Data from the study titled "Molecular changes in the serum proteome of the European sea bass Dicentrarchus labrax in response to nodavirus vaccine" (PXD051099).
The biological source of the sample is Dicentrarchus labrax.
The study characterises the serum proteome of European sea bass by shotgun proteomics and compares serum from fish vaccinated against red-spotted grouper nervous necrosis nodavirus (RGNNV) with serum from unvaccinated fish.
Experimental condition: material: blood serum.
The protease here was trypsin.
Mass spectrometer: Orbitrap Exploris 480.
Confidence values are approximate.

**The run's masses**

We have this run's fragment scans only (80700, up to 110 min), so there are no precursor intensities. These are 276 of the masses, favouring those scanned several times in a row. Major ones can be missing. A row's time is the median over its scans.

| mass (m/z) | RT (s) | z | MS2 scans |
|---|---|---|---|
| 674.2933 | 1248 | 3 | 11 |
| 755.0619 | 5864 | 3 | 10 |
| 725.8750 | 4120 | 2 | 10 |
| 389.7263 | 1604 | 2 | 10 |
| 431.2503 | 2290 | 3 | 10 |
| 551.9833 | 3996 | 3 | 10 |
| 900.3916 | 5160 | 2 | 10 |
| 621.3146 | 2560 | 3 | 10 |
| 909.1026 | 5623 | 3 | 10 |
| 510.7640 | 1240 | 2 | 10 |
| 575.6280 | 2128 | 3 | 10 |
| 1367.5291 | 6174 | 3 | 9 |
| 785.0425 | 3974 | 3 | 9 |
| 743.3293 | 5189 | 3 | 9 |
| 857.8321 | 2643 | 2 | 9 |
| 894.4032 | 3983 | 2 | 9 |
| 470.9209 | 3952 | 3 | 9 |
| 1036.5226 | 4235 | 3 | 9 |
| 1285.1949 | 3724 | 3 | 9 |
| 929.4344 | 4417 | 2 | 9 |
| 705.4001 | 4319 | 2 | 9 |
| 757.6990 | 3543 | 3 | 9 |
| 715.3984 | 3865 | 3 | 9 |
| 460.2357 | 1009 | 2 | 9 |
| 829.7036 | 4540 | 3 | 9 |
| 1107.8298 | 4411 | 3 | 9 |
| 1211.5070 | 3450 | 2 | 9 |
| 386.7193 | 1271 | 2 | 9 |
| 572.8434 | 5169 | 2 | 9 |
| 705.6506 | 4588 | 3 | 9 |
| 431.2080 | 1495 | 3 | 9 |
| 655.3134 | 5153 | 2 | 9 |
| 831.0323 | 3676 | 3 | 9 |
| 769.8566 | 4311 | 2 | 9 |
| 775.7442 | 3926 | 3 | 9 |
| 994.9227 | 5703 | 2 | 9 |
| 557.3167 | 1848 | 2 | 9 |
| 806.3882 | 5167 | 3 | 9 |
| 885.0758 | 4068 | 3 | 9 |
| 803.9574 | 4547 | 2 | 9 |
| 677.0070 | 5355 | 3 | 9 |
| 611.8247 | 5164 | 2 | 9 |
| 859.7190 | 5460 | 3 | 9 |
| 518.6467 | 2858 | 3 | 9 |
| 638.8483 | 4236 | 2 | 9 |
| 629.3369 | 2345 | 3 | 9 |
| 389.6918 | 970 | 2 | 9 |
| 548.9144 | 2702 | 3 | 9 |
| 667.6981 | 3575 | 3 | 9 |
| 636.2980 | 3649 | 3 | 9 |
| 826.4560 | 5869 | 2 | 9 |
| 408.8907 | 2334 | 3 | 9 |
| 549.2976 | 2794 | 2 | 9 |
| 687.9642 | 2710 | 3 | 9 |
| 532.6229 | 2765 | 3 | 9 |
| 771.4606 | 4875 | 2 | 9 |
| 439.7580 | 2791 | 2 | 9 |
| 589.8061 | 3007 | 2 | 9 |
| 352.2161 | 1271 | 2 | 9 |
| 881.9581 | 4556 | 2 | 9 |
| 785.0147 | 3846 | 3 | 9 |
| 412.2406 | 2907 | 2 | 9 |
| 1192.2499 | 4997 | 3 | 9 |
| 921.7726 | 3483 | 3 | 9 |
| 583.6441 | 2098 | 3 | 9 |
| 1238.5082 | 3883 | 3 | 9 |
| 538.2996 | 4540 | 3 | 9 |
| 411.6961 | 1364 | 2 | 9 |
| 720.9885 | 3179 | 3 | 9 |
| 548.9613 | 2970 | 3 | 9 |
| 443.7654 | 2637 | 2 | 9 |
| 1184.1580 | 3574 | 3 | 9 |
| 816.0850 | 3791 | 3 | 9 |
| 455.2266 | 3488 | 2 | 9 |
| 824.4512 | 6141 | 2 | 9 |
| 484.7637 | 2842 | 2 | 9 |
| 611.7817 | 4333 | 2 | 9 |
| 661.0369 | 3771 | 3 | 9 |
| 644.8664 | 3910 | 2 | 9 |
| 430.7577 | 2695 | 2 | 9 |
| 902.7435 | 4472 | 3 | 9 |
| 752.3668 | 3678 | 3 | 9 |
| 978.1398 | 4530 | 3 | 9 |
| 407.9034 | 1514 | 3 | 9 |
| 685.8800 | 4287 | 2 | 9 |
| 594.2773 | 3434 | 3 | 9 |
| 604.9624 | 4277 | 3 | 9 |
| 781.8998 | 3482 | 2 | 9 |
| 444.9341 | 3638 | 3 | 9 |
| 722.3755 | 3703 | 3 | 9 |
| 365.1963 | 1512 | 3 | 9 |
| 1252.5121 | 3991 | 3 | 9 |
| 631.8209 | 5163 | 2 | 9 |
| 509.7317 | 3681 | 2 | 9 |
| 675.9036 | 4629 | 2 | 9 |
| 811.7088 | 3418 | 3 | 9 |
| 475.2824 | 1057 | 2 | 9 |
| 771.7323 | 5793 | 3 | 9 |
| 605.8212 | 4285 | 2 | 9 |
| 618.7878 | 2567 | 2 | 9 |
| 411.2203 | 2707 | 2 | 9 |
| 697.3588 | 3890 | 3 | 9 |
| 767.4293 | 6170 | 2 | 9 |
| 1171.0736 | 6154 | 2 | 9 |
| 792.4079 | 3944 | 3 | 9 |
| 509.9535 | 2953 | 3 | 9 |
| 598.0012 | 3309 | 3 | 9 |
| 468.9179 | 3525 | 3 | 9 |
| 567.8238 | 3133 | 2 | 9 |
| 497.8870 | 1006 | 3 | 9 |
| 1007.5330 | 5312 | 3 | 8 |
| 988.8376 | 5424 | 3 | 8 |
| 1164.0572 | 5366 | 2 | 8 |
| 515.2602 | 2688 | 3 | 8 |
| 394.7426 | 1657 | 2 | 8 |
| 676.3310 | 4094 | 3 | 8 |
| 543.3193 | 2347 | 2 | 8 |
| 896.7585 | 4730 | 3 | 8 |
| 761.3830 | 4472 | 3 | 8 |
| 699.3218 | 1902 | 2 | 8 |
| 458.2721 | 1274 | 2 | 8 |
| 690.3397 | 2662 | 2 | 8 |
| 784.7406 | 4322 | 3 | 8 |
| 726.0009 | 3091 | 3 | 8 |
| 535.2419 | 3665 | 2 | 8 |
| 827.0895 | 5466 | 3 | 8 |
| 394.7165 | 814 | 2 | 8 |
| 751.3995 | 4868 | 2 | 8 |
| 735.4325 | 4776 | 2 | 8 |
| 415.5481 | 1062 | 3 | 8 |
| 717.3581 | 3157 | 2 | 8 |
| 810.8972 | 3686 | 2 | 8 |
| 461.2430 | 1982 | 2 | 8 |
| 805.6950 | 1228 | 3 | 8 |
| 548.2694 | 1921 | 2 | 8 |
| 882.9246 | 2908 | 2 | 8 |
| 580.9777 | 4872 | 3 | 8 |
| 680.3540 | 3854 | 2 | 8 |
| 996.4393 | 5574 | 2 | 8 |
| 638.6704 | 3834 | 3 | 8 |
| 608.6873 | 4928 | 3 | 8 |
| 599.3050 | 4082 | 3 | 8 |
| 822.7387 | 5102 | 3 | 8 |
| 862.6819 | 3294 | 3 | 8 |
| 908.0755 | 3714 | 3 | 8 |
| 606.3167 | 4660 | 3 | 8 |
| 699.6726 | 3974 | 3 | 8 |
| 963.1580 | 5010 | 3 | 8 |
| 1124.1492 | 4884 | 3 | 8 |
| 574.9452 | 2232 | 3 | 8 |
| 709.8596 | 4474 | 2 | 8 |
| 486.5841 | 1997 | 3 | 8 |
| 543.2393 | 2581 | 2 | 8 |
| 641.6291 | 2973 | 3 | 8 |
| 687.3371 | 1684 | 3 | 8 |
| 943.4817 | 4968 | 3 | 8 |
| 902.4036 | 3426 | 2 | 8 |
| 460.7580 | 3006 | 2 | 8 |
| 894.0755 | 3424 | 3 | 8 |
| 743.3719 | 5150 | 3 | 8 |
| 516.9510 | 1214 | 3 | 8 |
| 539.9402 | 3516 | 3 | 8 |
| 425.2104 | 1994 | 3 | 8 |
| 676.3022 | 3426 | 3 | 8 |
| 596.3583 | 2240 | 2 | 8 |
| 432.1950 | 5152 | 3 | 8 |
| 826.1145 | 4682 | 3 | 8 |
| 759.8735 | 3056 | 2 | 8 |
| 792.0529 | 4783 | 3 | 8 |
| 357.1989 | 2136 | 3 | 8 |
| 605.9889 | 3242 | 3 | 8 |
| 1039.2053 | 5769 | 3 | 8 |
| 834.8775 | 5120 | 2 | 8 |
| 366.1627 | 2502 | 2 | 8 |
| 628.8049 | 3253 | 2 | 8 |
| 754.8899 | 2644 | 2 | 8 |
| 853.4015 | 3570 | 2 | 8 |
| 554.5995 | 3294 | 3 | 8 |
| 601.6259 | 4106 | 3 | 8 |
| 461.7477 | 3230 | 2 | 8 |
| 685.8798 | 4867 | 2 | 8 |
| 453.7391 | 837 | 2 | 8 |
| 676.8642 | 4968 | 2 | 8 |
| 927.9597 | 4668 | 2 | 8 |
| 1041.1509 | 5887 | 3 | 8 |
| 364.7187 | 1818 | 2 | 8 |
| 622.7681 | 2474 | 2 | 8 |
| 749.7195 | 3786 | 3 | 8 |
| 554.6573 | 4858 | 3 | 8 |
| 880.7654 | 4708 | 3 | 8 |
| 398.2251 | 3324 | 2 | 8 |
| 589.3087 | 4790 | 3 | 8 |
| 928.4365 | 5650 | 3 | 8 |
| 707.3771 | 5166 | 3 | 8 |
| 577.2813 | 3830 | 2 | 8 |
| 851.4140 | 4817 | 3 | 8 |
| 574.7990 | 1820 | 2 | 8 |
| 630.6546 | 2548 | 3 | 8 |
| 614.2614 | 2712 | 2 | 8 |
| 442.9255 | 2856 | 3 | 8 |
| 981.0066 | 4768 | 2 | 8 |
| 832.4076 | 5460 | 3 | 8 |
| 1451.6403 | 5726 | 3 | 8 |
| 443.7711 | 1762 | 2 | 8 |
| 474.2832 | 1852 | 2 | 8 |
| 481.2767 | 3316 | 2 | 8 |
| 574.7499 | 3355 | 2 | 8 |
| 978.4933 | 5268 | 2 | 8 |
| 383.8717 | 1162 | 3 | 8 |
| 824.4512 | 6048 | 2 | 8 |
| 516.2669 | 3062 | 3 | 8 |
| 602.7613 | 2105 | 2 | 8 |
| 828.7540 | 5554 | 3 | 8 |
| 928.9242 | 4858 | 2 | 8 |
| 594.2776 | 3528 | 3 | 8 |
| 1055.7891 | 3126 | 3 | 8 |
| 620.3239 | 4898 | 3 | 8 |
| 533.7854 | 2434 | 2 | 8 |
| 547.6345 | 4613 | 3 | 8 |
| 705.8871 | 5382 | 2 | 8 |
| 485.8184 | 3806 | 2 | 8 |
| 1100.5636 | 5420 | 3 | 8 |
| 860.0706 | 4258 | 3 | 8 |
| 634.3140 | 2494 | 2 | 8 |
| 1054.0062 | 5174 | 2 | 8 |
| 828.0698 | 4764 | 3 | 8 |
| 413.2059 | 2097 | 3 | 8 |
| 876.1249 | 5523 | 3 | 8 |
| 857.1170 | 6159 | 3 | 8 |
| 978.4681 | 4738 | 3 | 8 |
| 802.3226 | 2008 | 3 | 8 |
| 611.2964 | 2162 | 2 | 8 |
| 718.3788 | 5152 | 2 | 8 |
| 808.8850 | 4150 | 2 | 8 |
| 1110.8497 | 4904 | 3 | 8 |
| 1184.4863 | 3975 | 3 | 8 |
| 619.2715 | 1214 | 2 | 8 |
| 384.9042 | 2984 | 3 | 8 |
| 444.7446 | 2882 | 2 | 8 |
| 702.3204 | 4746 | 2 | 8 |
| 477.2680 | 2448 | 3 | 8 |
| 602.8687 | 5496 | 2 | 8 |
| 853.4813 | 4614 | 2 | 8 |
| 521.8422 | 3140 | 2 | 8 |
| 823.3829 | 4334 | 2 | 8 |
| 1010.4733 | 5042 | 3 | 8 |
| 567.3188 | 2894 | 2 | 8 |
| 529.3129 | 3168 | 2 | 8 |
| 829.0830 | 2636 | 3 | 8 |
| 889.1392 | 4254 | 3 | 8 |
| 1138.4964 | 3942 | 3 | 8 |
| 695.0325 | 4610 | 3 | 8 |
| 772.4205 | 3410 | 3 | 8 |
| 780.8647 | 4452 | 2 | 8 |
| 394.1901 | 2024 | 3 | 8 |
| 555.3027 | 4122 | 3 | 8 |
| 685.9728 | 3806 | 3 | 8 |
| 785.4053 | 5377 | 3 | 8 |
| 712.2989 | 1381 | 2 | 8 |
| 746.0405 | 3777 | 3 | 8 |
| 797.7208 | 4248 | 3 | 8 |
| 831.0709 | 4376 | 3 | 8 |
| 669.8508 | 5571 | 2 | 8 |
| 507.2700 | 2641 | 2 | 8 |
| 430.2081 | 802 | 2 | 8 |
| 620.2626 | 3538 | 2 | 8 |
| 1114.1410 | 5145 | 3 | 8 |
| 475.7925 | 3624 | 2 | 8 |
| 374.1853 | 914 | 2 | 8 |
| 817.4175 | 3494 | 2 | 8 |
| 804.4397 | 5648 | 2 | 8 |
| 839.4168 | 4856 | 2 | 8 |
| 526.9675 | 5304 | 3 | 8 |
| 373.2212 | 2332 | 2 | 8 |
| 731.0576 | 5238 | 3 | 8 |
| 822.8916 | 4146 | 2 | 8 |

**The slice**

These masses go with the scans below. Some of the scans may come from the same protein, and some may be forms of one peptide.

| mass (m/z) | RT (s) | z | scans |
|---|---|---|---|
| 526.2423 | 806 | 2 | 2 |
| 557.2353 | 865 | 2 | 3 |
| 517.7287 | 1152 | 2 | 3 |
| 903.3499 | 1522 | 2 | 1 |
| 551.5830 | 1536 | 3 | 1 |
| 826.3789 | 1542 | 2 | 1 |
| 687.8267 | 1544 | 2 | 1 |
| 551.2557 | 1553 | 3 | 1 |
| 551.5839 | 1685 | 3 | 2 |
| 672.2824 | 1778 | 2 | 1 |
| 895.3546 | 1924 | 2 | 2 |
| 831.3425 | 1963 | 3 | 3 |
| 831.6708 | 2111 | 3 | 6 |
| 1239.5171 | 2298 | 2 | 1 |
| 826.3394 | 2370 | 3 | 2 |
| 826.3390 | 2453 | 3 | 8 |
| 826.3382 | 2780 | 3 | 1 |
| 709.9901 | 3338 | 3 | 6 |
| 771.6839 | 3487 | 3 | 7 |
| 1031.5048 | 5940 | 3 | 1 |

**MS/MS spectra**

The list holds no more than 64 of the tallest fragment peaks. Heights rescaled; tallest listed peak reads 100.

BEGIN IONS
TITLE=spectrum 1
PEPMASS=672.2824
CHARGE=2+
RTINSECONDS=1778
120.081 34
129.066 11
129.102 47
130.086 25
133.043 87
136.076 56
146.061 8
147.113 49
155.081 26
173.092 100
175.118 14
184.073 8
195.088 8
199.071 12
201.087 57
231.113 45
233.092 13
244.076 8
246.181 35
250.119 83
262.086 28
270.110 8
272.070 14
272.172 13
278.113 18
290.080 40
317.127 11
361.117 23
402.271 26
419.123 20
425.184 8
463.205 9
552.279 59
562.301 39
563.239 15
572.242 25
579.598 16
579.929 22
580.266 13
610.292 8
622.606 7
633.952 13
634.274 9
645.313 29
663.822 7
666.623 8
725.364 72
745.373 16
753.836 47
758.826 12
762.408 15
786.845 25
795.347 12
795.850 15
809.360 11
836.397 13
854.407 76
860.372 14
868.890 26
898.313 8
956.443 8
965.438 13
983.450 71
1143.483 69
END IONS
Marked peaks:
y(1)	147.11
y(2)	246.18
y(4)	402.27
y(5)	562.30
y(6)	725.36
y(7)	854.41
y(8)	983.45
y(9)	1143.48
y(9)²⁺	572.24
b(2)	201.09
b(3)	361.12
y(1)-H2O	129.10
y(1)-NH3	130.09
y(7)-H2O	836.40
y(8)-H2O	965.44
y(9)-H2O²⁺	563.24
a(2)	173.09
int. EC(cam)-CO	262.09
int. EC(cam)-H2O	272.07
int. EC(cam)	290.08
int. C(cam)GV	317.13
int. EC(cam)E	419.12
imm C(cam)	133.04
imm Y	136.08
Match: AEC(cam)EEYC(cam)GVVK
Posterior probability: 99%
From: Protein AMBP (LOC127370529, A0A8P4GKL5)

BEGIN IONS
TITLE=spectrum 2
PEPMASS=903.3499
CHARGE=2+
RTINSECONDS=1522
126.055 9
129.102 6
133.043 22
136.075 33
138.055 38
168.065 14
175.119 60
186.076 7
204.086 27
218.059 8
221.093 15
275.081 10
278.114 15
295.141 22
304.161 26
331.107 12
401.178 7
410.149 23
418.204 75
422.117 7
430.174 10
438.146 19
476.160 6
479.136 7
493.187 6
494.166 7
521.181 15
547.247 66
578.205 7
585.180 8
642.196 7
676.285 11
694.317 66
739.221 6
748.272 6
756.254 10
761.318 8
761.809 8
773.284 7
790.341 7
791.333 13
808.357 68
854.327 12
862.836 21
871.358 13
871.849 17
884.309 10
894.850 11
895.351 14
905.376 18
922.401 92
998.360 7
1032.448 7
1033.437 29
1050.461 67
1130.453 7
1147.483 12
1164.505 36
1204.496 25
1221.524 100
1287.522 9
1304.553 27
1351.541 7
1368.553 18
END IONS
Marked peaks:
y(1)	175.12
y(2)	304.16
y(3)	418.20
y(4)	547.25
y(5)	694.32
y(6)	808.36
y(7)	922.40
y(8)	1050.46
y(9)	1164.51
y(10)	1221.52
y(11)	1368.55
b(2)	221.09
b(3)	278.11
b(4)	438.15
b(5)	585.18
b(6)	642.20
b(8)	884.31
y(3)-NH3	401.18
y(6)-H2O	790.34
y(6)-NH3	791.33
y(7)-NH3	905.38
y(8)-H2O	1032.45
y(8)-NH3	1033.44
y(9)-NH3	1147.48
y(10)-NH3	1204.50
y(11)-NH3	1351.54
b(5)-CH4SO	521.18
b(6)-CH4SO	578.21
b(7)-NH3	739.22
a(4)	410.15
parent-CH4SO²⁺	871.36
int. GC(cam)	218.06
int. GGC(cam)	275.08
int. GGC(cam)M(ox)	422.12
int. C(cam)M(ox)GN	479.14
imm C(cam)	133.04
imm Y	136.08
Match: YGGC(cam)M(ox)GNQNNFENER
Posterior probability: 98%
From: Protein AMBP (LOC127370529, A0A8P4GKL5)

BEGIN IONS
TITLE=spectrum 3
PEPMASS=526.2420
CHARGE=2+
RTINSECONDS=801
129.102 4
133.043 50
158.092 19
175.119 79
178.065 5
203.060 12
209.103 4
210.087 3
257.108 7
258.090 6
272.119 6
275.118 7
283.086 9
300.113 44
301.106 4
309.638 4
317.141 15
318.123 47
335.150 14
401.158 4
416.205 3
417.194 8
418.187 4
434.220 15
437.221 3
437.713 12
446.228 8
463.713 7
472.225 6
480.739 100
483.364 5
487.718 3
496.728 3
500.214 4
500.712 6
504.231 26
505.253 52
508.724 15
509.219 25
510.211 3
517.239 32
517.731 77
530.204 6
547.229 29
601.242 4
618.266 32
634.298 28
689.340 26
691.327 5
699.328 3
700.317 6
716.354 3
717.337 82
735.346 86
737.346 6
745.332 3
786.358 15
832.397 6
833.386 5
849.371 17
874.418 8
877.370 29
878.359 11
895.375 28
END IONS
Marked peaks:
y(1)	175.12
y(2)	335.15
y(3)	434.22
y(4)	505.25
y(5)	634.30
y(6)	735.35
y(7)²⁺	446.23
b(2)	317.14
b(3)	418.19
b(4)	547.23
b(5)	618.27
b(5)²⁺	309.64
b(6)	717.34
b(7)	877.37
y(1)-NH3	158.09
y(2)-NH3	318.12
y(3)-H2O	416.21
y(3)-NH3	417.19
y(7)-NH3	874.42
y(7)-H2O²⁺	437.22
y(7)-NH3²⁺	437.71
b(2)-NH3	300.11
b(3)-NH3	401.16
b(4)-NH3	530.20
b(5)-NH3	601.24
b(6)-H2O	699.33
a(1)	133.04
a(6)	689.34
a(7)	849.37
parent-H2O²⁺	517.24
parent-NH3²⁺	517.73
Match: C(cam)RTEAVC(cam)R
Posterior probability: 99%
From: Protein AMBP (LOC127370529, A0A8P4GKL5)

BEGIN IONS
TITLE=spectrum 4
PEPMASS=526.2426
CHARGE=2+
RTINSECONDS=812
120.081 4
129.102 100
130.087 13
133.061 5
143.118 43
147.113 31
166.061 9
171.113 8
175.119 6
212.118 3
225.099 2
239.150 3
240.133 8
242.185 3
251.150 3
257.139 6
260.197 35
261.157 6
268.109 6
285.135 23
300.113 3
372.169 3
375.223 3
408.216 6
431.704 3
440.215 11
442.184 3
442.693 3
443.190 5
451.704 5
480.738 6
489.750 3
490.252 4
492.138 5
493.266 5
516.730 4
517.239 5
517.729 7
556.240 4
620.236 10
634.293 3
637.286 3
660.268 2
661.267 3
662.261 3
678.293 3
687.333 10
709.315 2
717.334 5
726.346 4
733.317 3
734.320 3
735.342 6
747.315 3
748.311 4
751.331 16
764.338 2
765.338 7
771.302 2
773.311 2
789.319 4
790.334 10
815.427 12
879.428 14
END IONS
Same precursor as scan 3 and at about the same time. The peaks in common include that scan's b(6), y(1), y(5) and y(6).
Marked peaks:
y(1)	175.12
y(5)	634.29
y(6)	735.34
b(6)	717.33
b(2)-NH3	300.11
parent-H2O²⁺	517.24
parent-NH3²⁺	517.73
Match: C(cam)RTEAVC(cam)R
Posterior probability: 90%
From: Protein AMBP (LOC127370529, A0A8P4GKL5)
Probably mixed in: AVKNM(ox)DDIK/2 at m/z 525.27, with y(1) 147.11, b(2) 171.11, y(2) 260.20, y(3) 375.22, y(4) 490.25, y(5) 637.29, y(6) 751.33, b(7) 790.33, y(7) 879.43

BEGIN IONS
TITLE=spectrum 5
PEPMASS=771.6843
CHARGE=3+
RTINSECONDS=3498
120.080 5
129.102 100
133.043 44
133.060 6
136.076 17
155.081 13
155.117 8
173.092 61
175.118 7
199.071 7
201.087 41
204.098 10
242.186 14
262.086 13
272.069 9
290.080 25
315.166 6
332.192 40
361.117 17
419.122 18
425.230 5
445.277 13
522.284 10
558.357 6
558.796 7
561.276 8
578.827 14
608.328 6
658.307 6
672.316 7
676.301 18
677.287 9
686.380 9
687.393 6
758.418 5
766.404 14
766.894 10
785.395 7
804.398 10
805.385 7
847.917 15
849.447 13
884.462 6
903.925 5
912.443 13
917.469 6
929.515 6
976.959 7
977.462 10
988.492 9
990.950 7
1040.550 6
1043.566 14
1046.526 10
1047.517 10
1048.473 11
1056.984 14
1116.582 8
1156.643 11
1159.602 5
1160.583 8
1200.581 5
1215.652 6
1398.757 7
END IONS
Against scan 1, this peptide measures about 969.48 Da heavier. Shared peaks include that scan's b(2) and b(3). Moved by the same mass, divided by the ion's charge: that scan's y(1) to 1116.58 (y(10) here), y(2) to 1215.65 (y(11) here), y(9)²⁺ to 1056.98 (y(18)²⁺ here).
Marked peaks:
y(1)	133.06
y(2)	204.10
y(3)	332.19
y(4)	445.28
y(5)	558.36
y(6)	687.39
y(9)	988.49
y(10)	1116.58
y(10)²⁺	558.80
y(11)	1215.65
y(11)²⁺	608.33
y(13)²⁺	686.38
y(14)²⁺	766.40
y(15)²⁺	847.92
y(16)²⁺	912.44
y(17)²⁺	976.96
y(18)²⁺	1056.98
b(2)	201.09
b(3)	361.12
y(3)-NH3	315.17
y(16)-NH3²⁺	903.93
y(18)-NH3²⁺	1048.47
a(2)	173.09
int. LK	242.19
int. EC(cam)-CO	262.09
int. EC(cam)-H2O	272.07
int. EC(cam)	290.08
int. EC(cam)E	419.12
imm C(cam)	133.04
imm Y	136.08
y(17)²⁺ 13C	977.46
Match: AEC(cam)EEYC(cam)GVVKDDAELLKAN
Posterior probability: 99%
From: Protein AMBP (LOC127370529, A0A8P4GKL5)
Probably mixed in: LRPASQLYNIIEIKDANSNR/3 at m/z 772.42, with y(1) 175.12, y(5) 561.28, y(6) 676.30, y(7) 804.40, b(8) 929.52, b(9) 1043.57, y(9) 1046.53, b(10) 1156.64, y(10) 1159.60

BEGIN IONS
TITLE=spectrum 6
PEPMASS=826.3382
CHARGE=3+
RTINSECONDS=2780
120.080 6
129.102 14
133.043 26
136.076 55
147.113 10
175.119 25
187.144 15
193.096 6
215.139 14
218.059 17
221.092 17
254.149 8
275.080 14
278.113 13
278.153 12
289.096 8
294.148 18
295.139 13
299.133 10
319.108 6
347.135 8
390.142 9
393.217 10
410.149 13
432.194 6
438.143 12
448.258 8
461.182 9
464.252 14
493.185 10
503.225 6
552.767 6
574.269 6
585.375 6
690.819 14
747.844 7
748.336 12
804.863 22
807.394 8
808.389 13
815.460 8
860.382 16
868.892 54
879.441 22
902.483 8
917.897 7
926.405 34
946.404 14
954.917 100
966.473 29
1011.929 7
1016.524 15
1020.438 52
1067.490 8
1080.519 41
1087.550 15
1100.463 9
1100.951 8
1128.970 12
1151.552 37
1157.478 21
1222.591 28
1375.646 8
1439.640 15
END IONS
Relative to scan 2, this peptide measures about 671.31 Da heavier. Recurring here: that scan's b(2), b(3), b(4) and y(1).
Marked peaks:
y(1)	175.12
y(8)²⁺	552.77
y(10)²⁺	690.82
y(11)²⁺	747.84
y(12)²⁺	804.86
y(13)²⁺	868.89
y(14)²⁺	926.41
y(15)²⁺	954.92
y(16)²⁺	1020.44
y(17)²⁺	1100.46
y(18)²⁺	1128.97
y(19)²⁺	1157.48
b(2)	221.09
b(3)	278.11
b(4)	438.14
y(13)-NH3²⁺	860.38
y(14)-NH3²⁺	917.90
y(15)-NH3²⁺	946.40
y(16)-NH3²⁺	1011.93
a(2)	193.10
a(4)	410.15
int. GC(cam)	218.06
int. GGC(cam)	275.08
imm F	120.08
imm C(cam)	133.04
imm Y	136.08
Match: YGGC(cam)MGN(deam)QNNFENEREC(cam)LQR
Posterior probability: 95%
From: Protein AMBP (LOC127370529, A0A8P4GKL5)

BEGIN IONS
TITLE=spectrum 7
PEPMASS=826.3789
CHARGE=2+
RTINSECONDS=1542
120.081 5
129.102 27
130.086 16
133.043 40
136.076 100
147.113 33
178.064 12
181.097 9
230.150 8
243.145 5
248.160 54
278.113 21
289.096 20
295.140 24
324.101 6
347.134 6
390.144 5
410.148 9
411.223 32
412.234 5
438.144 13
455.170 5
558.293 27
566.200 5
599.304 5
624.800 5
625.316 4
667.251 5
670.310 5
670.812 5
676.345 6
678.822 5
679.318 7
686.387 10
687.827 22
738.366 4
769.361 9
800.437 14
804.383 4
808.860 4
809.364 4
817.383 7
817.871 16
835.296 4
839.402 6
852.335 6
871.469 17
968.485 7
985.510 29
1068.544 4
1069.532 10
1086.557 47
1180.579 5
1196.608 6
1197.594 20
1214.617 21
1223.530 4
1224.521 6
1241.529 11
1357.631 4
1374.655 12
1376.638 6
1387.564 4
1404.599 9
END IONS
Marked peaks:
y(1)	147.11
y(2)	248.16
y(3)	411.22
y(4)	558.29
y(5)	686.39
y(6)	800.44
y(7)	871.47
y(8)	985.51
y(9)	1086.56
y(10)	1214.62
y(11)	1374.66
y(11)²⁺	687.83
y(12)²⁺	769.36
b(3)	278.11
b(4)	438.14
b(5)	566.20
b(6)	667.25
b(8)	852.34
b(11)	1241.53
b(12)	1404.60
y(1)-H2O	129.10
y(1)-NH3	130.09
y(2)-H2O	230.15
y(8)-NH3	968.49
y(9)-H2O	1068.54
y(9)-NH3	1069.53
y(10)-H2O	1196.61
y(10)-NH3	1197.59
y(10)-NH3²⁺	599.30
y(11)-NH3	1357.63
y(11)-H2O²⁺	678.82
y(11)-NH3²⁺	679.32
b(11)-H2O	1223.53
b(11)-NH3	1224.52
b(12)-NH3	1387.56
a(4)	410.15
parent-NH3²⁺	817.87
int. NK	243.15
int. C(cam)Q	289.10
int. YC(cam)	324.10
int. C(cam)QT	390.14
imm F	120.08
imm C(cam)	133.04
imm Y	136.08
Match: GGYC(cam)QTNANKFYTK
Posterior probability: 99%
From: Protein AMBP (LOC127370529, A0A8P4GKL5)

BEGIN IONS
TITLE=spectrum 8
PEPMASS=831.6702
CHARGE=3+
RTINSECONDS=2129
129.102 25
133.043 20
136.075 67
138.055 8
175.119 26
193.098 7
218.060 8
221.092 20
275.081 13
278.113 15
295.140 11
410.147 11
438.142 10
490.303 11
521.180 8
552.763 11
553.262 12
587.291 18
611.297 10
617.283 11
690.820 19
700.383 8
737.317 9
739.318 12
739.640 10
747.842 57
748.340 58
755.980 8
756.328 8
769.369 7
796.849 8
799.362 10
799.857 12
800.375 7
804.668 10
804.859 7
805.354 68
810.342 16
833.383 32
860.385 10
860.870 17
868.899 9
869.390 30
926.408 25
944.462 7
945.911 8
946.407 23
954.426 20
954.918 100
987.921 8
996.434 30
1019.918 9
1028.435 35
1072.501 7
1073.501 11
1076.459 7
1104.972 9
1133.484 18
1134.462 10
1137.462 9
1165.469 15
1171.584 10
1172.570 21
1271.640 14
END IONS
Relative to scan 6, the neutral mass is about 16.00 Da heavier. The peaks in common include that scan's b(3), b(4), y(1), y(8)²⁺, y(10)²⁺, y(11)²⁺, y(14)²⁺ and y(15)²⁺. Shifted by that mass, divided by the ion's charge: scan 6's y(16)²⁺ to 1028.44, y(19)²⁺ to 1165.47.
Marked peaks:
y(1)	175.12
y(8)²⁺	552.76
y(9)²⁺	617.28
y(10)²⁺	690.82
y(11)²⁺	747.84
y(12)²⁺	805.35
y(13)²⁺	869.39
y(14)²⁺	926.41
y(15)²⁺	954.92
y(16)²⁺	1028.44
y(19)²⁺	1165.47
b(2)	221.09
b(3)	278.11
b(4)	438.14
y(12)-NH3²⁺	796.85
y(13)-H2O²⁺	860.39
y(13)-NH3²⁺	860.87
y(15)-H2O²⁺	945.91
y(15)-NH3²⁺	946.41
y(16)-CH4SO²⁺	996.43
y(16)-NH3²⁺	1019.92
b(5)-CH4SO	521.18
a(2)	193.10
a(4)	410.15
parent-CH4SO³⁺	810.34
int. GC(cam)	218.06
int. GGC(cam)	275.08
imm C(cam)	133.04
imm Y	136.08
y(8)²⁺ 13C	553.26
y(11)²⁺ 13C	748.34
Match: YGGC(cam)M(ox)GNQN(deam)NFENEREC(cam)LQR
Posterior probability: 65%
Runners-up: YGGC(cam)M(ox)GN(deam)QNNFENEREC(cam)LQR (10%); YGGC(cam)M(ox)GNQNN(deam)FENEREC(cam)LQR (10%); YGGC(cam)M(ox)GNQ(deam)NNFENEREC(cam)LQR (10%)
From: Protein AMBP (LOC127370529, A0A8P4GKL5)

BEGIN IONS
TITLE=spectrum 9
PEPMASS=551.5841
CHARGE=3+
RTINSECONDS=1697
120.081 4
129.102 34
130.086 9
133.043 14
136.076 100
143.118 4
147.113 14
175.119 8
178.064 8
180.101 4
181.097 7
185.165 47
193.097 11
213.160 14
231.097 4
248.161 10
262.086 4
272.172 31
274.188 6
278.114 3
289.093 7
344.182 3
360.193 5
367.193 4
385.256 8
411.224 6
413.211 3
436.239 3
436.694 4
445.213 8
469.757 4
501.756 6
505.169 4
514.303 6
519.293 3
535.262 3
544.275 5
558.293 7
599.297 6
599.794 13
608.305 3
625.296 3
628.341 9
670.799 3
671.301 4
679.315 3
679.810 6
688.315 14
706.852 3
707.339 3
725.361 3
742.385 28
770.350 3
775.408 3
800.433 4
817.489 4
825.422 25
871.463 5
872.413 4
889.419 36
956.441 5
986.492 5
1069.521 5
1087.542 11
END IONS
Compared with scan 7, the neutral mass is about 0.99 Da heavier. Shared peaks include that scan's b(3), y(1), y(2), y(3), y(4), y(6) and y(7). Shifted by that mass, divided by the ion's charge: scan 7's y(8) to 986.49, y(9) to 1087.54, y(11)²⁺ to 688.32.
Marked peaks:
y(1)	147.11
y(2)	248.16
y(3)	411.22
y(4)	558.29
y(6)	800.43
y(7)	871.46
y(7)²⁺	436.24
y(8)	986.49
y(9)	1087.54
y(9)²⁺	544.28
y(10)²⁺	608.31
y(11)²⁺	688.32
b(3)	278.11
y(1)-H2O	129.10
y(1)-NH3	130.09
y(10)-H2O²⁺	599.30
y(10)-NH3²⁺	599.79
y(11)-H2O²⁺	679.32
y(11)-NH3²⁺	679.81
int. C(cam)QTN(deam)	505.17
imm F	120.08
imm C(cam)	133.04
imm Y	136.08
Match: GGYC(cam)QTN(deam)ANKFYTK
Posterior probability: 99%
From: Protein AMBP (LOC127370529, A0A8P4GKL5)

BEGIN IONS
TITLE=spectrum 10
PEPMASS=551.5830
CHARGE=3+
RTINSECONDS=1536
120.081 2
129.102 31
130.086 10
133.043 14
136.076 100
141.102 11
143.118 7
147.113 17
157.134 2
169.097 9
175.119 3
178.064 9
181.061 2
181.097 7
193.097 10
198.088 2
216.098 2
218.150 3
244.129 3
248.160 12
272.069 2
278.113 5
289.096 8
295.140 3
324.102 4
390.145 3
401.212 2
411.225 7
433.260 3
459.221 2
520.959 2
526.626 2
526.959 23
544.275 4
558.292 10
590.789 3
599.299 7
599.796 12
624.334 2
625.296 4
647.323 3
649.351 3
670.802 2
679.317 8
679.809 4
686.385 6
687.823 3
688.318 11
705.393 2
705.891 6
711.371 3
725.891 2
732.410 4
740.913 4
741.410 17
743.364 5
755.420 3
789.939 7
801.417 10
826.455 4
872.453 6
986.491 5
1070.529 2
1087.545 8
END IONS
Same precursor as scan 9, but 3 min earlier. A modification may sit on another residue here, which would move the fragments between the two sites. The peaks in common include that scan's y(1), y(2), y(3), y(4), y(8), y(9), y(9)²⁺ and y(11)²⁺.
Marked peaks:
y(1)	147.11
y(2)	248.16
y(3)	411.23
y(4)	558.29
y(5)	686.39
y(6)	801.42
y(6)²⁺	401.21
y(7)	872.45
y(8)	986.49
y(9)	1087.55
y(9)²⁺	544.28
y(11)²⁺	688.32
b(3)	278.11
y(1)-H2O	129.10
y(1)-NH3	130.09
y(10)-H2O²⁺	599.30
y(10)-NH3²⁺	599.80
y(11)-H2O²⁺	679.32
y(11)-NH3²⁺	679.81
int. TN-H2O	198.09
int. TN	216.10
int. N(deam)K	244.13
int. C(cam)Q	289.10
int. YC(cam)	324.10
int. C(cam)QT	390.15
imm F	120.08
imm C(cam)	133.04
imm Y	136.08
Match: GGYC(cam)QTNAN(deam)KFYTK
Posterior probability: 99%
From: Protein AMBP (LOC127370529, A0A8P4GKL5)

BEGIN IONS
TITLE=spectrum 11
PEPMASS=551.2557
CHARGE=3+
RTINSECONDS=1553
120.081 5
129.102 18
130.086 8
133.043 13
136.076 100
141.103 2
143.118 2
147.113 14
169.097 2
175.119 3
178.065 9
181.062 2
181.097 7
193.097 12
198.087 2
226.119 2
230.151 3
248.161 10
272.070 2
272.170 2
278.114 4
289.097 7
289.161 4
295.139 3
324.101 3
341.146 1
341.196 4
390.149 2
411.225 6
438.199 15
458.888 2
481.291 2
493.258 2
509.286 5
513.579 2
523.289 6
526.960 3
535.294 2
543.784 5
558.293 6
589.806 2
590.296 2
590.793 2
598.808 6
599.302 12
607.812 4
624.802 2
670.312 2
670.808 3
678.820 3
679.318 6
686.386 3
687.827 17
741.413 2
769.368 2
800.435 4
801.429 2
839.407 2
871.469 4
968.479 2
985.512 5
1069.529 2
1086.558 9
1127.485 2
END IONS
Same neutral mass as scan 7, in a different charge state and at about the same time. Shared peaks include that scan's y(3), y(4), y(5), y(6), y(7), y(8), y(9) and y(11)²⁺.
Marked peaks:
y(1)	147.11
y(2)	248.16
y(3)	411.23
y(4)	558.29
y(5)	686.39
y(6)	800.44
y(7)	871.47
y(8)	985.51
y(8)²⁺	493.26
y(9)	1086.56
y(9)²⁺	543.78
y(10)²⁺	607.81
y(11)²⁺	687.83
y(11)³⁺	458.89
b(3)	278.11
y(1)-H2O	129.10
y(1)-NH3	130.09
y(2)-H2O	230.15
y(8)-NH3	968.48
y(9)-NH3	1069.53
y(10)-H2O²⁺	598.81
y(10)-NH3²⁺	599.30
y(11)-H2O²⁺	678.82
y(11)-NH3²⁺	679.32
int. C(cam)Q	289.10
int. YC(cam)	324.10
imm F	120.08
imm C(cam)	133.04
imm Y	136.08
Match: GGYC(cam)QTNANKFYTK
Posterior probability: 99%
From: Protein AMBP (LOC127370529, A0A8P4GKL5)

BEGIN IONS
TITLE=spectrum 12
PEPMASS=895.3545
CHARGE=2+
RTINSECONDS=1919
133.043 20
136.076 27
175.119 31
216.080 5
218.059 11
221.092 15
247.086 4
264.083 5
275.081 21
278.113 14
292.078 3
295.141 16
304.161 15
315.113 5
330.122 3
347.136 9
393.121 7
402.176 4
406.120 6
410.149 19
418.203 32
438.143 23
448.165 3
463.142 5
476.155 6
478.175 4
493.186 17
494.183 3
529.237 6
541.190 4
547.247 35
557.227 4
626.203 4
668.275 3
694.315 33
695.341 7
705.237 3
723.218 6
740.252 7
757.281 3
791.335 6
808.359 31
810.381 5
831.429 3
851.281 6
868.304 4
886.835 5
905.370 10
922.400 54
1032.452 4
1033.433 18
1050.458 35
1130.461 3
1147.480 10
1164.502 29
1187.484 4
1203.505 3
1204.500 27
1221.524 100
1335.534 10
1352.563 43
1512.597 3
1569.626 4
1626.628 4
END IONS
Relative to scan 2, the neutral mass is about 15.99 Da lighter. Shared peaks include scan 2's y(3), y(4), y(5), y(6), y(7), y(8), y(9) and y(10). Shifted by that mass: scan 2's b(6) to 626.20, b(8) to 868.30, y(11) to 1352.56.
Marked peaks:
y(1)	175.12
y(2)	304.16
y(3)	418.20
y(4)	547.25
y(5)	694.32
y(6)	808.36
y(7)	922.40
y(8)	1050.46
y(9)	1164.50
y(10)	1221.52
y(11)	1352.56
y(12)	1512.60
y(13)	1569.63
y(14)	1626.63
b(2)	221.09
b(3)	278.11
b(4)	438.14
b(6)	626.20
b(7)	740.25
b(8)	868.30
y(4)-H2O	529.24
y(6)-NH3	791.34
y(7)-NH3	905.37
y(8)-H2O	1032.45
y(8)-NH3	1033.43
y(9)-NH3	1147.48
y(10)-H2O	1203.51
y(10)-NH3	1204.50
y(11)-NH3	1335.53
y(11)-NH3²⁺	668.28
b(7)-NH3	723.22
b(8)-NH3	851.28
a(4)	410.15
parent-NH3²⁺	886.84
int. GC(cam)	218.06
int. C(cam)M-CO	264.08
int. GGC(cam)	275.08
int. C(cam)M	292.08
int. GGC(cam)M	406.12
int. C(cam)MGN	463.14
imm C(cam)	133.04
imm Y	136.08
Match: YGGC(cam)MGNQNNFENER
Posterior probability: 99%
From: Protein AMBP (LOC127370529, A0A8P4GKL5)

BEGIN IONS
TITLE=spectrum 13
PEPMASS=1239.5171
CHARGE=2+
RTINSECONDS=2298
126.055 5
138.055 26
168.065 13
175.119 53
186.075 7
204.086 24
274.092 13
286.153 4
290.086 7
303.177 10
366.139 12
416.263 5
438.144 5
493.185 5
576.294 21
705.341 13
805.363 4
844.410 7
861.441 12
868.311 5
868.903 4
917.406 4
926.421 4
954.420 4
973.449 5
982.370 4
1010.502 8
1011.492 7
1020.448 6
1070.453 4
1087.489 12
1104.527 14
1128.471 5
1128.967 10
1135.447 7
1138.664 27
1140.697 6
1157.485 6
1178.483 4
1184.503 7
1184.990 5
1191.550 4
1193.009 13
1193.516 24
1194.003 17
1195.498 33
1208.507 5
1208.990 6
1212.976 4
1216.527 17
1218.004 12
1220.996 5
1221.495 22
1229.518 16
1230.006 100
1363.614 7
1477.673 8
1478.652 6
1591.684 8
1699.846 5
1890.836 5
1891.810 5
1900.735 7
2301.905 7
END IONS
Marked peaks:
y(1)	175.12
y(2)	303.18
y(3)	416.26
y(4)	576.29
y(5)	705.34
y(6)	861.44
y(8)	1104.53
y(13)²⁺	868.90
y(15)²⁺	954.42
y(18)²⁺	1128.47
b(4)	438.14
b(8)	868.31
b(9)	982.37
b(16)	1900.74
b(19)	2301.91
y(2)-NH3	286.15
y(6)-NH3	844.41
y(7)-NH3	973.45
y(8)-NH3	1087.49
y(9)-NH3	1216.53
y(10)-NH3	1363.61
y(11)-NH3	1477.67
y(12)-NH3	1591.68
y(14)-NH3²⁺	917.41
y(15)-NH3	1890.84
parent-H2O²⁺	1229.52
parent-NH3²⁺	1230.01
y(18)²⁺ 13C	1128.97
Match: YGGC(cam)MGNQNNFENEREC(cam)LQR at M+2
Posterior probability: 99%
From: Protein AMBP (LOC127370529, A0A8P4GKL5)

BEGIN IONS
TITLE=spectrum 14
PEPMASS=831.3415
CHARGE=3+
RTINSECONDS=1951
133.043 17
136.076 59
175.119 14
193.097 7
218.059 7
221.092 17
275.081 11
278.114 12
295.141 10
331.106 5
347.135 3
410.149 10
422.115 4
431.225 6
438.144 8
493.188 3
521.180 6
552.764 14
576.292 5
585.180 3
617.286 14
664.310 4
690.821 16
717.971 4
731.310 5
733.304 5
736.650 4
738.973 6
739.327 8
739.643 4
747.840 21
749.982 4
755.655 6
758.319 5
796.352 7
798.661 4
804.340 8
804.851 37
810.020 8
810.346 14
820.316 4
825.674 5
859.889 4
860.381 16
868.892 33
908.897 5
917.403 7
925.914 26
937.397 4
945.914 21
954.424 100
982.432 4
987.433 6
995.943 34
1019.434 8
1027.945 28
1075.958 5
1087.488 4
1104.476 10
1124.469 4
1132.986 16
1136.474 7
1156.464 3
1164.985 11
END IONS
Against scan 2, this peptide measures about 686.32 Da heavier. Recurring here: scan 2's b(2), b(3), b(4), b(5) and y(1).
Marked peaks:
y(1)	175.12
y(4)	576.29
y(6)²⁺	431.23
y(8)²⁺	552.76
y(9)²⁺	617.29
y(10)²⁺	690.82
y(11)²⁺	747.84
y(13)²⁺	868.89
y(14)²⁺	925.91
y(15)²⁺	954.42
y(16)²⁺	1027.95
y(17)³⁺	738.97
y(18)²⁺	1136.47
y(19)²⁺	1164.99
b(2)	221.09
b(3)	278.11
b(4)	438.14
b(5)	585.18
y(8)-NH3	1087.49
y(11)-NH3²⁺	739.33
y(12)-NH3²⁺	796.35
y(13)-H2O²⁺	859.89
y(13)-NH3²⁺	860.38
y(14)-NH3²⁺	917.40
y(15)-NH3²⁺	945.91
y(16)-CH4SO²⁺	995.94
y(16)-NH3²⁺	1019.43
y(18)-CH4SO²⁺	1104.48
y(19)-CH4SO²⁺	1132.99
y(19)-NH3²⁺	1156.46
b(5)-CH4SO	521.18
a(2)	193.10
a(4)	410.15
parent-NH3³⁺	825.67
int. GC(cam)	218.06
int. GGC(cam)	275.08
int. GGC(cam)M(ox)	422.12
imm C(cam)	133.04
imm Y	136.08
Match: YGGC(cam)M(ox)GNQNNFENEREC(cam)LQR
Posterior probability: 99%
From: Protein AMBP (LOC127370529, A0A8P4GKL5)

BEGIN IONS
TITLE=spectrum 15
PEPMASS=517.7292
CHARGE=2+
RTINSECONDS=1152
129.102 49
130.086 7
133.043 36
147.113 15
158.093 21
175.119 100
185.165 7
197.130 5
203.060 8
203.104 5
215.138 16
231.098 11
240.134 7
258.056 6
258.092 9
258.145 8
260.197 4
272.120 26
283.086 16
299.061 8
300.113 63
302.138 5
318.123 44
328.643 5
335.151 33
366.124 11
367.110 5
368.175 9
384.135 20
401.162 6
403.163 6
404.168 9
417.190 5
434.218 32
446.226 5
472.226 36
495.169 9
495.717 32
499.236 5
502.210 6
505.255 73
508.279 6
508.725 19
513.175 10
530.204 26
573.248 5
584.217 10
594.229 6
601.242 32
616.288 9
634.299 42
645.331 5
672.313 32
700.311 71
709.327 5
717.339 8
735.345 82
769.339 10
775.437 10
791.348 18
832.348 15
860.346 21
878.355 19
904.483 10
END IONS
Compared with scan 3, the neutral mass is about 17.03 Da lighter. The peaks in common include scan 3's y(1), y(2), y(3), y(4), y(5), y(6) and y(7)²⁺. Shifted by that mass: scan 3's b(2) to 300.11, b(3) to 401.16, b(4) to 530.20, b(5) to 601.24, b(6) to 700.31.
Marked peaks:
y(1)	175.12
y(2)	335.15
y(3)	434.22
y(4)	505.26
y(5)	634.30
y(6)	735.35
y(6)²⁺	368.18
y(7)²⁺	446.23
b(2)	300.11
b(3)	401.16
b(4)	530.20
b(5)	601.24
b(6)	700.31
b(7)	860.35
y(1)-NH3	158.09
y(2)-NH3	318.12
y(3)-NH3	417.19
y(5)-H2O	616.29
y(6)-H2O	717.34
b(2)-NH3	283.09
b(3)-NH3	384.14
b(4)-NH3	513.18
b(5)-NH3	584.22
a(2)	272.12
a(4)	502.21
a(5)	573.25
a(6)	672.31
a(7)	832.35
parent-H2O²⁺	508.73
int. TE-CO	203.10
int. TE	231.10
imm C(cam)	133.04
Match: C(pyrocam)RTEAVC(cam)R
Posterior probability: 90%
From: Protein AMBP (LOC127370529, A0A8P4GKL5)

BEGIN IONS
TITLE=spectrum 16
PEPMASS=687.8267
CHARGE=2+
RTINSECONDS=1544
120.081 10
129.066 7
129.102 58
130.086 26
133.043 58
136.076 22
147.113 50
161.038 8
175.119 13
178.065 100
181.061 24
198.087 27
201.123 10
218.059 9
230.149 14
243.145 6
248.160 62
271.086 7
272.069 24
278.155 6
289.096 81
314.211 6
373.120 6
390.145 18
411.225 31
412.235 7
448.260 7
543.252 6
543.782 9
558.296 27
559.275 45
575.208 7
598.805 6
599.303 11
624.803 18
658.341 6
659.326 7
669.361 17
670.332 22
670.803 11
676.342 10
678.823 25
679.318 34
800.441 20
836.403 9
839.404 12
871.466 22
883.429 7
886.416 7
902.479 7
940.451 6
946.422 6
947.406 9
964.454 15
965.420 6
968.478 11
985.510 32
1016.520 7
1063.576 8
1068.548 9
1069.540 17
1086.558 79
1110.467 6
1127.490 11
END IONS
Relative to scan 7, the neutral mass is about 277.10 Da lighter. Recurring here: scan 7's y(1), y(2), y(3), y(4), y(7), y(8) and y(9). Shifted by that mass: that scan's b(5) to 289.10 (b(2) here), b(6) to 390.15 (b(3) here), b(12) to 1127.49 (b(9) here).
Marked peaks:
y(1)	147.11
y(2)	248.16
y(3)	411.23
y(4)	558.30
y(7)	871.47
y(8)	985.51
y(9)	1086.56
y(9)²⁺	543.78
b(2)	289.10
b(3)	390.15
b(9)	1127.49
y(1)-H2O	129.10
y(1)-NH3	130.09
y(2)-H2O	230.15
y(5)-NH3	669.36
y(8)-NH3	968.48
y(9)-H2O	1068.55
y(9)-NH3	1069.54
y(10)-H2O²⁺	598.81
y(10)-NH3²⁺	599.30
b(2)-H2O	271.09
b(2)-NH3	272.07
b(3)-NH3	373.12
b(8)-H2O	946.42
b(8)-NH3	947.41
b(9)-NH3	1110.47
a(1)	133.04
parent-H2O²⁺	678.82
parent-NH3²⁺	679.32
int. NK	243.15
imm F	120.08
imm Y	136.08
Match: C(cam)QTNANKFYTK
Posterior probability: 99%
From: Protein AMBP (LOC127370529, A0A8P4GKL5)

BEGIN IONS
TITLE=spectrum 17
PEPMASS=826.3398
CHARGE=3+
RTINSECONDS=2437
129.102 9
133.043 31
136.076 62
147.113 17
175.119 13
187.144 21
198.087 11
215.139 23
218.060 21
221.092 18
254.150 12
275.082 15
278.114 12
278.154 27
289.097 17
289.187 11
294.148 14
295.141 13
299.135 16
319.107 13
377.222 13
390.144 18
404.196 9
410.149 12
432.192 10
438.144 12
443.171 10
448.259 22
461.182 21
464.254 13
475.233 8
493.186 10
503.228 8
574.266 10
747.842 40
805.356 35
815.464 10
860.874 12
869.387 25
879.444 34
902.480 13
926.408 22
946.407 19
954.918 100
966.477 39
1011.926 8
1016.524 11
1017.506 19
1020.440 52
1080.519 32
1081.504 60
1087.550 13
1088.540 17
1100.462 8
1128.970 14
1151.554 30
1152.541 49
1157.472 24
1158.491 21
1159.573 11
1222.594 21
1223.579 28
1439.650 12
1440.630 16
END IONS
Same precursor as scan 6, but 6 min earlier. A modification may sit on another residue here, which would move the fragments between the two sites. Shared peaks include that scan's y(1), y(11)²⁺, y(14)²⁺, y(15)²⁺, y(16)²⁺, y(17)²⁺, y(18)²⁺ and y(19)²⁺.
Marked peaks:
y(1)	175.12
y(11)²⁺	747.84
y(12)²⁺	805.36
y(13)²⁺	869.39
y(14)²⁺	926.41
y(15)²⁺	954.92
y(16)²⁺	1020.44
y(17)²⁺	1100.46
y(18)²⁺	1128.97
y(19)²⁺	1157.47
b(2)	221.09
b(3)	278.11
b(4)	438.14
y(13)-NH3²⁺	860.87
y(15)-NH3²⁺	946.41
y(16)-NH3²⁺	1011.93
a(4)	410.15
int. GGC(cam)	275.08
imm C(cam)	133.04
imm Y	136.08
Match: YGGC(cam)MGNQN(deam)NFENEREC(cam)LQR
Posterior probability: 90%
From: Protein AMBP (LOC127370529, A0A8P4GKL5)

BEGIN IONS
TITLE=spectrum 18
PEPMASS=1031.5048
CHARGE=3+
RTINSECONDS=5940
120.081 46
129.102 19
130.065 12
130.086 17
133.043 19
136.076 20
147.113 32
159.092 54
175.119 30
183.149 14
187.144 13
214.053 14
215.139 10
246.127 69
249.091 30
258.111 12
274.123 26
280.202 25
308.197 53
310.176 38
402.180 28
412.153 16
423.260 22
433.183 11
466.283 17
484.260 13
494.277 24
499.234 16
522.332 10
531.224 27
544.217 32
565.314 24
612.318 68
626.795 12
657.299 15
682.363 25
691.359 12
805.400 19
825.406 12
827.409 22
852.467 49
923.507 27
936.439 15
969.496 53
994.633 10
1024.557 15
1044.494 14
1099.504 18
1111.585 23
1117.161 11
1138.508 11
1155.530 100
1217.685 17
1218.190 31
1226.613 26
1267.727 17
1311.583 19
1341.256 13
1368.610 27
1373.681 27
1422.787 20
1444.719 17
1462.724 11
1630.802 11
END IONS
Marked peaks:
y(1)	147.11
y(2)	310.18
y(3)	423.26
y(4)	522.33
y(5)	682.36
y(7)	852.47
y(8)	923.51
y(9)	1024.56
y(10)	1111.59
y(11)	1226.61
y(12)	1373.68
y(13)	1444.72
y(14)	1630.80
y(17)²⁺	969.50
b(5)	484.26
b(6)	612.32
b(11)	1155.53
b(14)	1462.72
y(1)-H2O	129.10
y(1)-NH3	130.09
b(7)-H2O	691.36
b(11)-NH3	1138.51
a(2)	183.15
int. LC(cam)-CO	246.13
int. LC(cam)	274.12
int. PPI	308.20
int. MAAQ	402.18
int. PPIW	494.28
int. PMAAQ	499.23
int. PC(cam)TGQ	544.22
int. PPIWA	565.31
imm F	120.08
imm C(cam)	133.04
imm Y	136.08
imm W	159.09
Match: LPMAAQPC(cam)TGQPPIWAFDSTAGLC(cam)VLYK
Posterior probability: 99%
From: Protein AMBP (LOC127370529, A0A8P4GKL5)

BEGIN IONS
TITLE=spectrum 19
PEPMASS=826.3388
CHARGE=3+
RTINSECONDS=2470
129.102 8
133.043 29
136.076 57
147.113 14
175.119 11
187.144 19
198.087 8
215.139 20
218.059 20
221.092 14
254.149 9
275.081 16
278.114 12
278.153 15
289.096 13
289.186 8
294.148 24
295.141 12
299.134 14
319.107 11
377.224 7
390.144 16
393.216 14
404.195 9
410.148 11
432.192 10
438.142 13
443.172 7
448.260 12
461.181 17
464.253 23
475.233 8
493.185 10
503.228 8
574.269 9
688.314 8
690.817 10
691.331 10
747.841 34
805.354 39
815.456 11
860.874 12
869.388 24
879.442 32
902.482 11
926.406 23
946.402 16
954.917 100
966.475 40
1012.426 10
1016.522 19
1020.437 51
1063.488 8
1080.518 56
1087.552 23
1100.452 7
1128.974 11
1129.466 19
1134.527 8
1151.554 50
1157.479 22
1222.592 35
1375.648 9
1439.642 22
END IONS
Same precursor as scan 6, but 5 min earlier. A modification may sit on another residue here, which would move the fragments between the two sites. Shared peaks include that scan's y(1), y(10)²⁺, y(11)²⁺, y(14)²⁺, y(15)²⁺, y(16)²⁺, y(17)²⁺ and y(19)²⁺.
Marked peaks:
y(1)	175.12
y(10)²⁺	690.82
y(11)²⁺	747.84
y(12)²⁺	805.35
y(13)²⁺	869.39
y(14)²⁺	926.41
y(15)²⁺	954.92
y(16)²⁺	1020.44
y(17)²⁺	1100.45
y(19)²⁺	1157.48
b(2)	221.09
b(3)	278.11
b(4)	438.14
y(5)-NH3	688.31
y(13)-NH3²⁺	860.87
y(15)-NH3²⁺	946.40
a(4)	410.15
int. GGC(cam)	275.08
imm C(cam)	133.04
imm Y	136.08
Match: YGGC(cam)MGNQN(deam)NFENEREC(cam)LQR
Posterior probability: 90%
Runners-up: YGGC(cam)MGNQNN(deam)FENEREC(cam)LQR (5%)
From: Protein AMBP (LOC127370529, A0A8P4GKL5)

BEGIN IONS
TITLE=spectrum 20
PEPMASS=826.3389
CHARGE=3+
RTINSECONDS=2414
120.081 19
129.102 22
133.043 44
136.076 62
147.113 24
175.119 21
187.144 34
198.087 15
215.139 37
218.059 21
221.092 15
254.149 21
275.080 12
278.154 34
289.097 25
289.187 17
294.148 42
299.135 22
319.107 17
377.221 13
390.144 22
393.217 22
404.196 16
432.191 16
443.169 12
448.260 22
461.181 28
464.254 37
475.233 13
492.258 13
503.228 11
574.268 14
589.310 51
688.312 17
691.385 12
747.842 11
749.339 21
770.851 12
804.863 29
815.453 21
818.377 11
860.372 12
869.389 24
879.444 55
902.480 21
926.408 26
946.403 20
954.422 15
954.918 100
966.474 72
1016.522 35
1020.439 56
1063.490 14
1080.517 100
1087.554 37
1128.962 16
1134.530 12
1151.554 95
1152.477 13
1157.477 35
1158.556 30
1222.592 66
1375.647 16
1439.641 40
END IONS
The same precursor as scan 19. A modification may sit on another residue here, which would move the fragments between the two sites. Shared peaks include scan 19's b(2), y(1), y(11)²⁺, y(13)²⁺, y(14)²⁺, y(15)²⁺, y(16)²⁺ and y(19)²⁺.
Marked peaks:
y(1)	175.12
y(11)²⁺	747.84
y(12)²⁺	804.86
y(13)²⁺	869.39
y(14)²⁺	926.41
y(15)²⁺	954.92
y(16)²⁺	1020.44
y(18)²⁺	1128.96
y(19)²⁺	1157.48
b(2)	221.09
y(5)-NH3	688.31
y(13)-H2O²⁺	860.37
y(15)-NH3²⁺	946.40
int. GGC(cam)	275.08
imm F	120.08
imm C(cam)	133.04
imm Y	136.08
Match: YGGC(cam)MGNQ(deam)NNFENEREC(cam)LQR
Posterior probability: 75%
Runners-up: YGGC(cam)MGN(deam)QNNFENEREC(cam)LQR (10%); YGGC(cam)MGNQN(deam)NFENEREC(cam)LQR (5%)
From: Protein AMBP (LOC127370529, A0A8P4GKL5)

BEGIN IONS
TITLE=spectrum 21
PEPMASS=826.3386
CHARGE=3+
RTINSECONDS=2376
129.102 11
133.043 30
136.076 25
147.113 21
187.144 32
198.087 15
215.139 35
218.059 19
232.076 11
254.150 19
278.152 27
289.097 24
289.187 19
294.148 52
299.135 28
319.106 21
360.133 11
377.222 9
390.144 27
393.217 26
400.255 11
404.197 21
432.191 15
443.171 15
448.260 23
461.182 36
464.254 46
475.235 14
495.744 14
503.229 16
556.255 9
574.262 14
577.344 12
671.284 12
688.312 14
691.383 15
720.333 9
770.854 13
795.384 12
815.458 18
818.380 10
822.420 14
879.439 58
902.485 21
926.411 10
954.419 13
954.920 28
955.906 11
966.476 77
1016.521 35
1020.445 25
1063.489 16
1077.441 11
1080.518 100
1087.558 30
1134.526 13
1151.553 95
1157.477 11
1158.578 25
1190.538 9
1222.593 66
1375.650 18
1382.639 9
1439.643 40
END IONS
Marked peaks:
y(7)²⁺	495.74
y(14)²⁺	926.41
y(15)²⁺	954.92
y(16)²⁺	1020.45
y(19)²⁺	1157.48
y(5)-NH3	688.31
imm C(cam)	133.04
imm Y	136.08
Match: YGGC(cam)MGNQNNFEN(deam)EREC(cam)LQR
Posterior probability: 50%
Runners-up: YGGC(cam)MGN(deam)QNNFENEREC(cam)LQR (10%); YGGC(cam)MGNQNN(deam)FENEREC(cam)LQR (10%); YGGC(cam)MGNQN(deam)NFENEREC(cam)LQR (10%)
From: Protein AMBP (LOC127370529, A0A8P4GKL5), if the peptide is right

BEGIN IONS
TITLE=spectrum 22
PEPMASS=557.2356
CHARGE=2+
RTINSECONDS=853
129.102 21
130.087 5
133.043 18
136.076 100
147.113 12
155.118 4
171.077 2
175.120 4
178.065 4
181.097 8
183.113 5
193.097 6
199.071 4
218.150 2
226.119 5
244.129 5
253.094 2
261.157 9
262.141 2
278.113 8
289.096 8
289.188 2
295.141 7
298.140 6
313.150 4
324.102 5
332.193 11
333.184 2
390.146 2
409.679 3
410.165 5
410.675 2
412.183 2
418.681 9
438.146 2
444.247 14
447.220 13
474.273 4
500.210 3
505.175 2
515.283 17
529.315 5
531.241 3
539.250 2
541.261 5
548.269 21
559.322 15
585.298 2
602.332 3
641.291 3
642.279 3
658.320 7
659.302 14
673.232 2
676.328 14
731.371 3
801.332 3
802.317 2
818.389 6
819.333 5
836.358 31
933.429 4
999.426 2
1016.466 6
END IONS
Against scan 10, the neutral mass is about 539.27 Da lighter. Recurring here: that scan's b(3) and y(1). Moved by the same mass, divided by the ion's charge: that scan's y(8) to 447.22 (y(4) here), y(9) to 548.27 (y(5) here), y(11)²⁺ to 418.68 (y(7)²⁺ here).
Marked peaks:
y(1)	147.11
y(2)	261.16
y(3)	332.19
y(4)	447.22
y(5)	548.27
y(6)	676.33
y(7)	836.36
y(7)²⁺	418.68
y(8)	999.43
y(8)²⁺	500.21
b(3)	278.11
b(4)	438.15
y(1)-H2O	129.10
y(1)-NH3	130.09
y(2)-NH3	244.13
y(5)-NH3	531.24
y(6)-H2O	658.32
y(6)-NH3	659.30
y(7)-NH3	819.33
y(7)-H2O²⁺	409.68
y(7)-NH3²⁺	410.17
int. C(cam)Q	289.10
int. YC(cam)	324.10
int. C(cam)QT	390.15
int. C(cam)QTN(deam)	505.18
imm C(cam)	133.04
imm Y	136.08
Match: GGYC(cam)QTN(deam)ANK
Posterior probability: 85%
Runners-up: GGYC(cam)QTNAN(deam)K (10%)
From: Protein AMBP (LOC127370529, A0A8P4GKL5)

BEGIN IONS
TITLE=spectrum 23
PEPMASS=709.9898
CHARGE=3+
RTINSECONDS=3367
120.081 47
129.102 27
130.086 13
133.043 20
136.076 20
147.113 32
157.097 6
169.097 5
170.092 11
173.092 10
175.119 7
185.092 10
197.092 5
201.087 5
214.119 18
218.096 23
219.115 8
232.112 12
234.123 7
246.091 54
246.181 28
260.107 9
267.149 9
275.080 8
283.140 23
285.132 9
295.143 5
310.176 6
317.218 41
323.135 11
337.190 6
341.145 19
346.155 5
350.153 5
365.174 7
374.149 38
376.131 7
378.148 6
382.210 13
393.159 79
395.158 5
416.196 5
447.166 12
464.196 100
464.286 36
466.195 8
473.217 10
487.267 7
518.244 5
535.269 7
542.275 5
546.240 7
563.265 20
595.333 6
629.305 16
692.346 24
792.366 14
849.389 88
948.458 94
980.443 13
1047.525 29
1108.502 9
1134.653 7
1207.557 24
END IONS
Marked peaks:
y(1)	147.11
b(2)	201.09
y(1)-H2O	129.10
y(1)-NH3	130.09
a(2)	173.09
imm C(cam)	133.04
imm Y	136.08
Match: AEC(cam)EEYC(cam)GVVKDDAELLK
Posterior probability: 60%
From: Protein AMBP (LOC127370529, A0A8P4GKL5), if the peptide is right
Probably mixed in: VNC(cam)VVGYSGFYR/2 at m/z 710.84, with y(1) 175.12, b(2) 214.12, b(3) 374.15, b(4) 473.22, y(4) 542.28, b(6) 629.31, b(7) 792.37, y(7) 849.39, y(8) 948.46, y(9) 1047.53, y(10) 1207.56

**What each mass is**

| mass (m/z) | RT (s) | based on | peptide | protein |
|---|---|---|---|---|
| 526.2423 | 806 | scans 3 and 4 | C(cam)RTEAVC(cam)R | Protein AMBP (A0A8P4GKL5) |
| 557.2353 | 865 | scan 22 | GGYC(cam)QTN(deam)ANK (site uncertain) | Protein AMBP (A0A8P4GKL5) |
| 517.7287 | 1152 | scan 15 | C(pyrocam)RTEAVC(cam)R | Protein AMBP (A0A8P4GKL5) |
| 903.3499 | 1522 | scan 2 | YGGC(cam)M(ox)GNQNNFENER | Protein AMBP (A0A8P4GKL5) |
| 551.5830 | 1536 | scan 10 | GGYC(cam)QTNAN(deam)KFYTK | Protein AMBP (A0A8P4GKL5) |
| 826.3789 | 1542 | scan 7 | GGYC(cam)QTNANKFYTK | Protein AMBP (A0A8P4GKL5) |
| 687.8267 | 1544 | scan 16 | C(cam)QTNANKFYTK | Protein AMBP (A0A8P4GKL5) |
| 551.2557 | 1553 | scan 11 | GGYC(cam)QTNANKFYTK | Protein AMBP (A0A8P4GKL5) |
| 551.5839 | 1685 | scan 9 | GGYC(cam)QTN(deam)ANKFYTK | Protein AMBP (A0A8P4GKL5) |
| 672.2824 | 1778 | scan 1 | AEC(cam)EEYC(cam)GVVK | Protein AMBP (A0A8P4GKL5) |
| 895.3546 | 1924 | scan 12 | YGGC(cam)MGNQNNFENER | Protein AMBP (A0A8P4GKL5) |
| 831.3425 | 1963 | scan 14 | YGGC(cam)M(ox)GNQNNFENEREC(cam)LQR | Protein AMBP (A0A8P4GKL5) |
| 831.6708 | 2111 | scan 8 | YGGC(cam)M(ox)GNQN(deam)NFENEREC(cam)LQR (site uncertain) | Protein AMBP (A0A8P4GKL5) |
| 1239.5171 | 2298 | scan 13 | YGGC(cam)MGNQNNFENEREC(cam)LQR at M+2 | Protein AMBP (A0A8P4GKL5) |
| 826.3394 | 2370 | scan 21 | YGGC(cam)MGNQNNFEN(deam)EREC(cam)LQR (only a guess) | Protein AMBP (A0A8P4GKL5), if the peptide is right |
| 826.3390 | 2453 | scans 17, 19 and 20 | YGGC(cam)MGNQN(deam)NFENEREC(cam)LQR (site uncertain) | Protein AMBP (A0A8P4GKL5) |
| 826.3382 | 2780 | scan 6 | YGGC(cam)MGN(deam)QNNFENEREC(cam)LQR | Protein AMBP (A0A8P4GKL5) |
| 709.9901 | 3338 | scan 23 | AEC(cam)EEYC(cam)GVVKDDAELLK (uncertain) | Protein AMBP (A0A8P4GKL5), if the peptide is right |
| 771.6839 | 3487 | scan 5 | AEC(cam)EEYC(cam)GVVKDDAELLKAN | Protein AMBP (A0A8P4GKL5) |
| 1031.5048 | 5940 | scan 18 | LPMAAQPC(cam)TGQPPIWAFDSTAGLC(cam)VLYK | Protein AMBP (A0A8P4GKL5) |

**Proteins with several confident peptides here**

- Scans 1, 2, 3, 4, 5, 6, 7, 8, 9, 10, 11, 12, 13, 14, 15, 16, 17, 18, 19, 20 and 22: 9 peptides of Protein AMBP (LOC127370529, A0A8P4GKL5). These scans cover residues 267-356 of its 356 residues. Scans 21 and 23 may belong here too.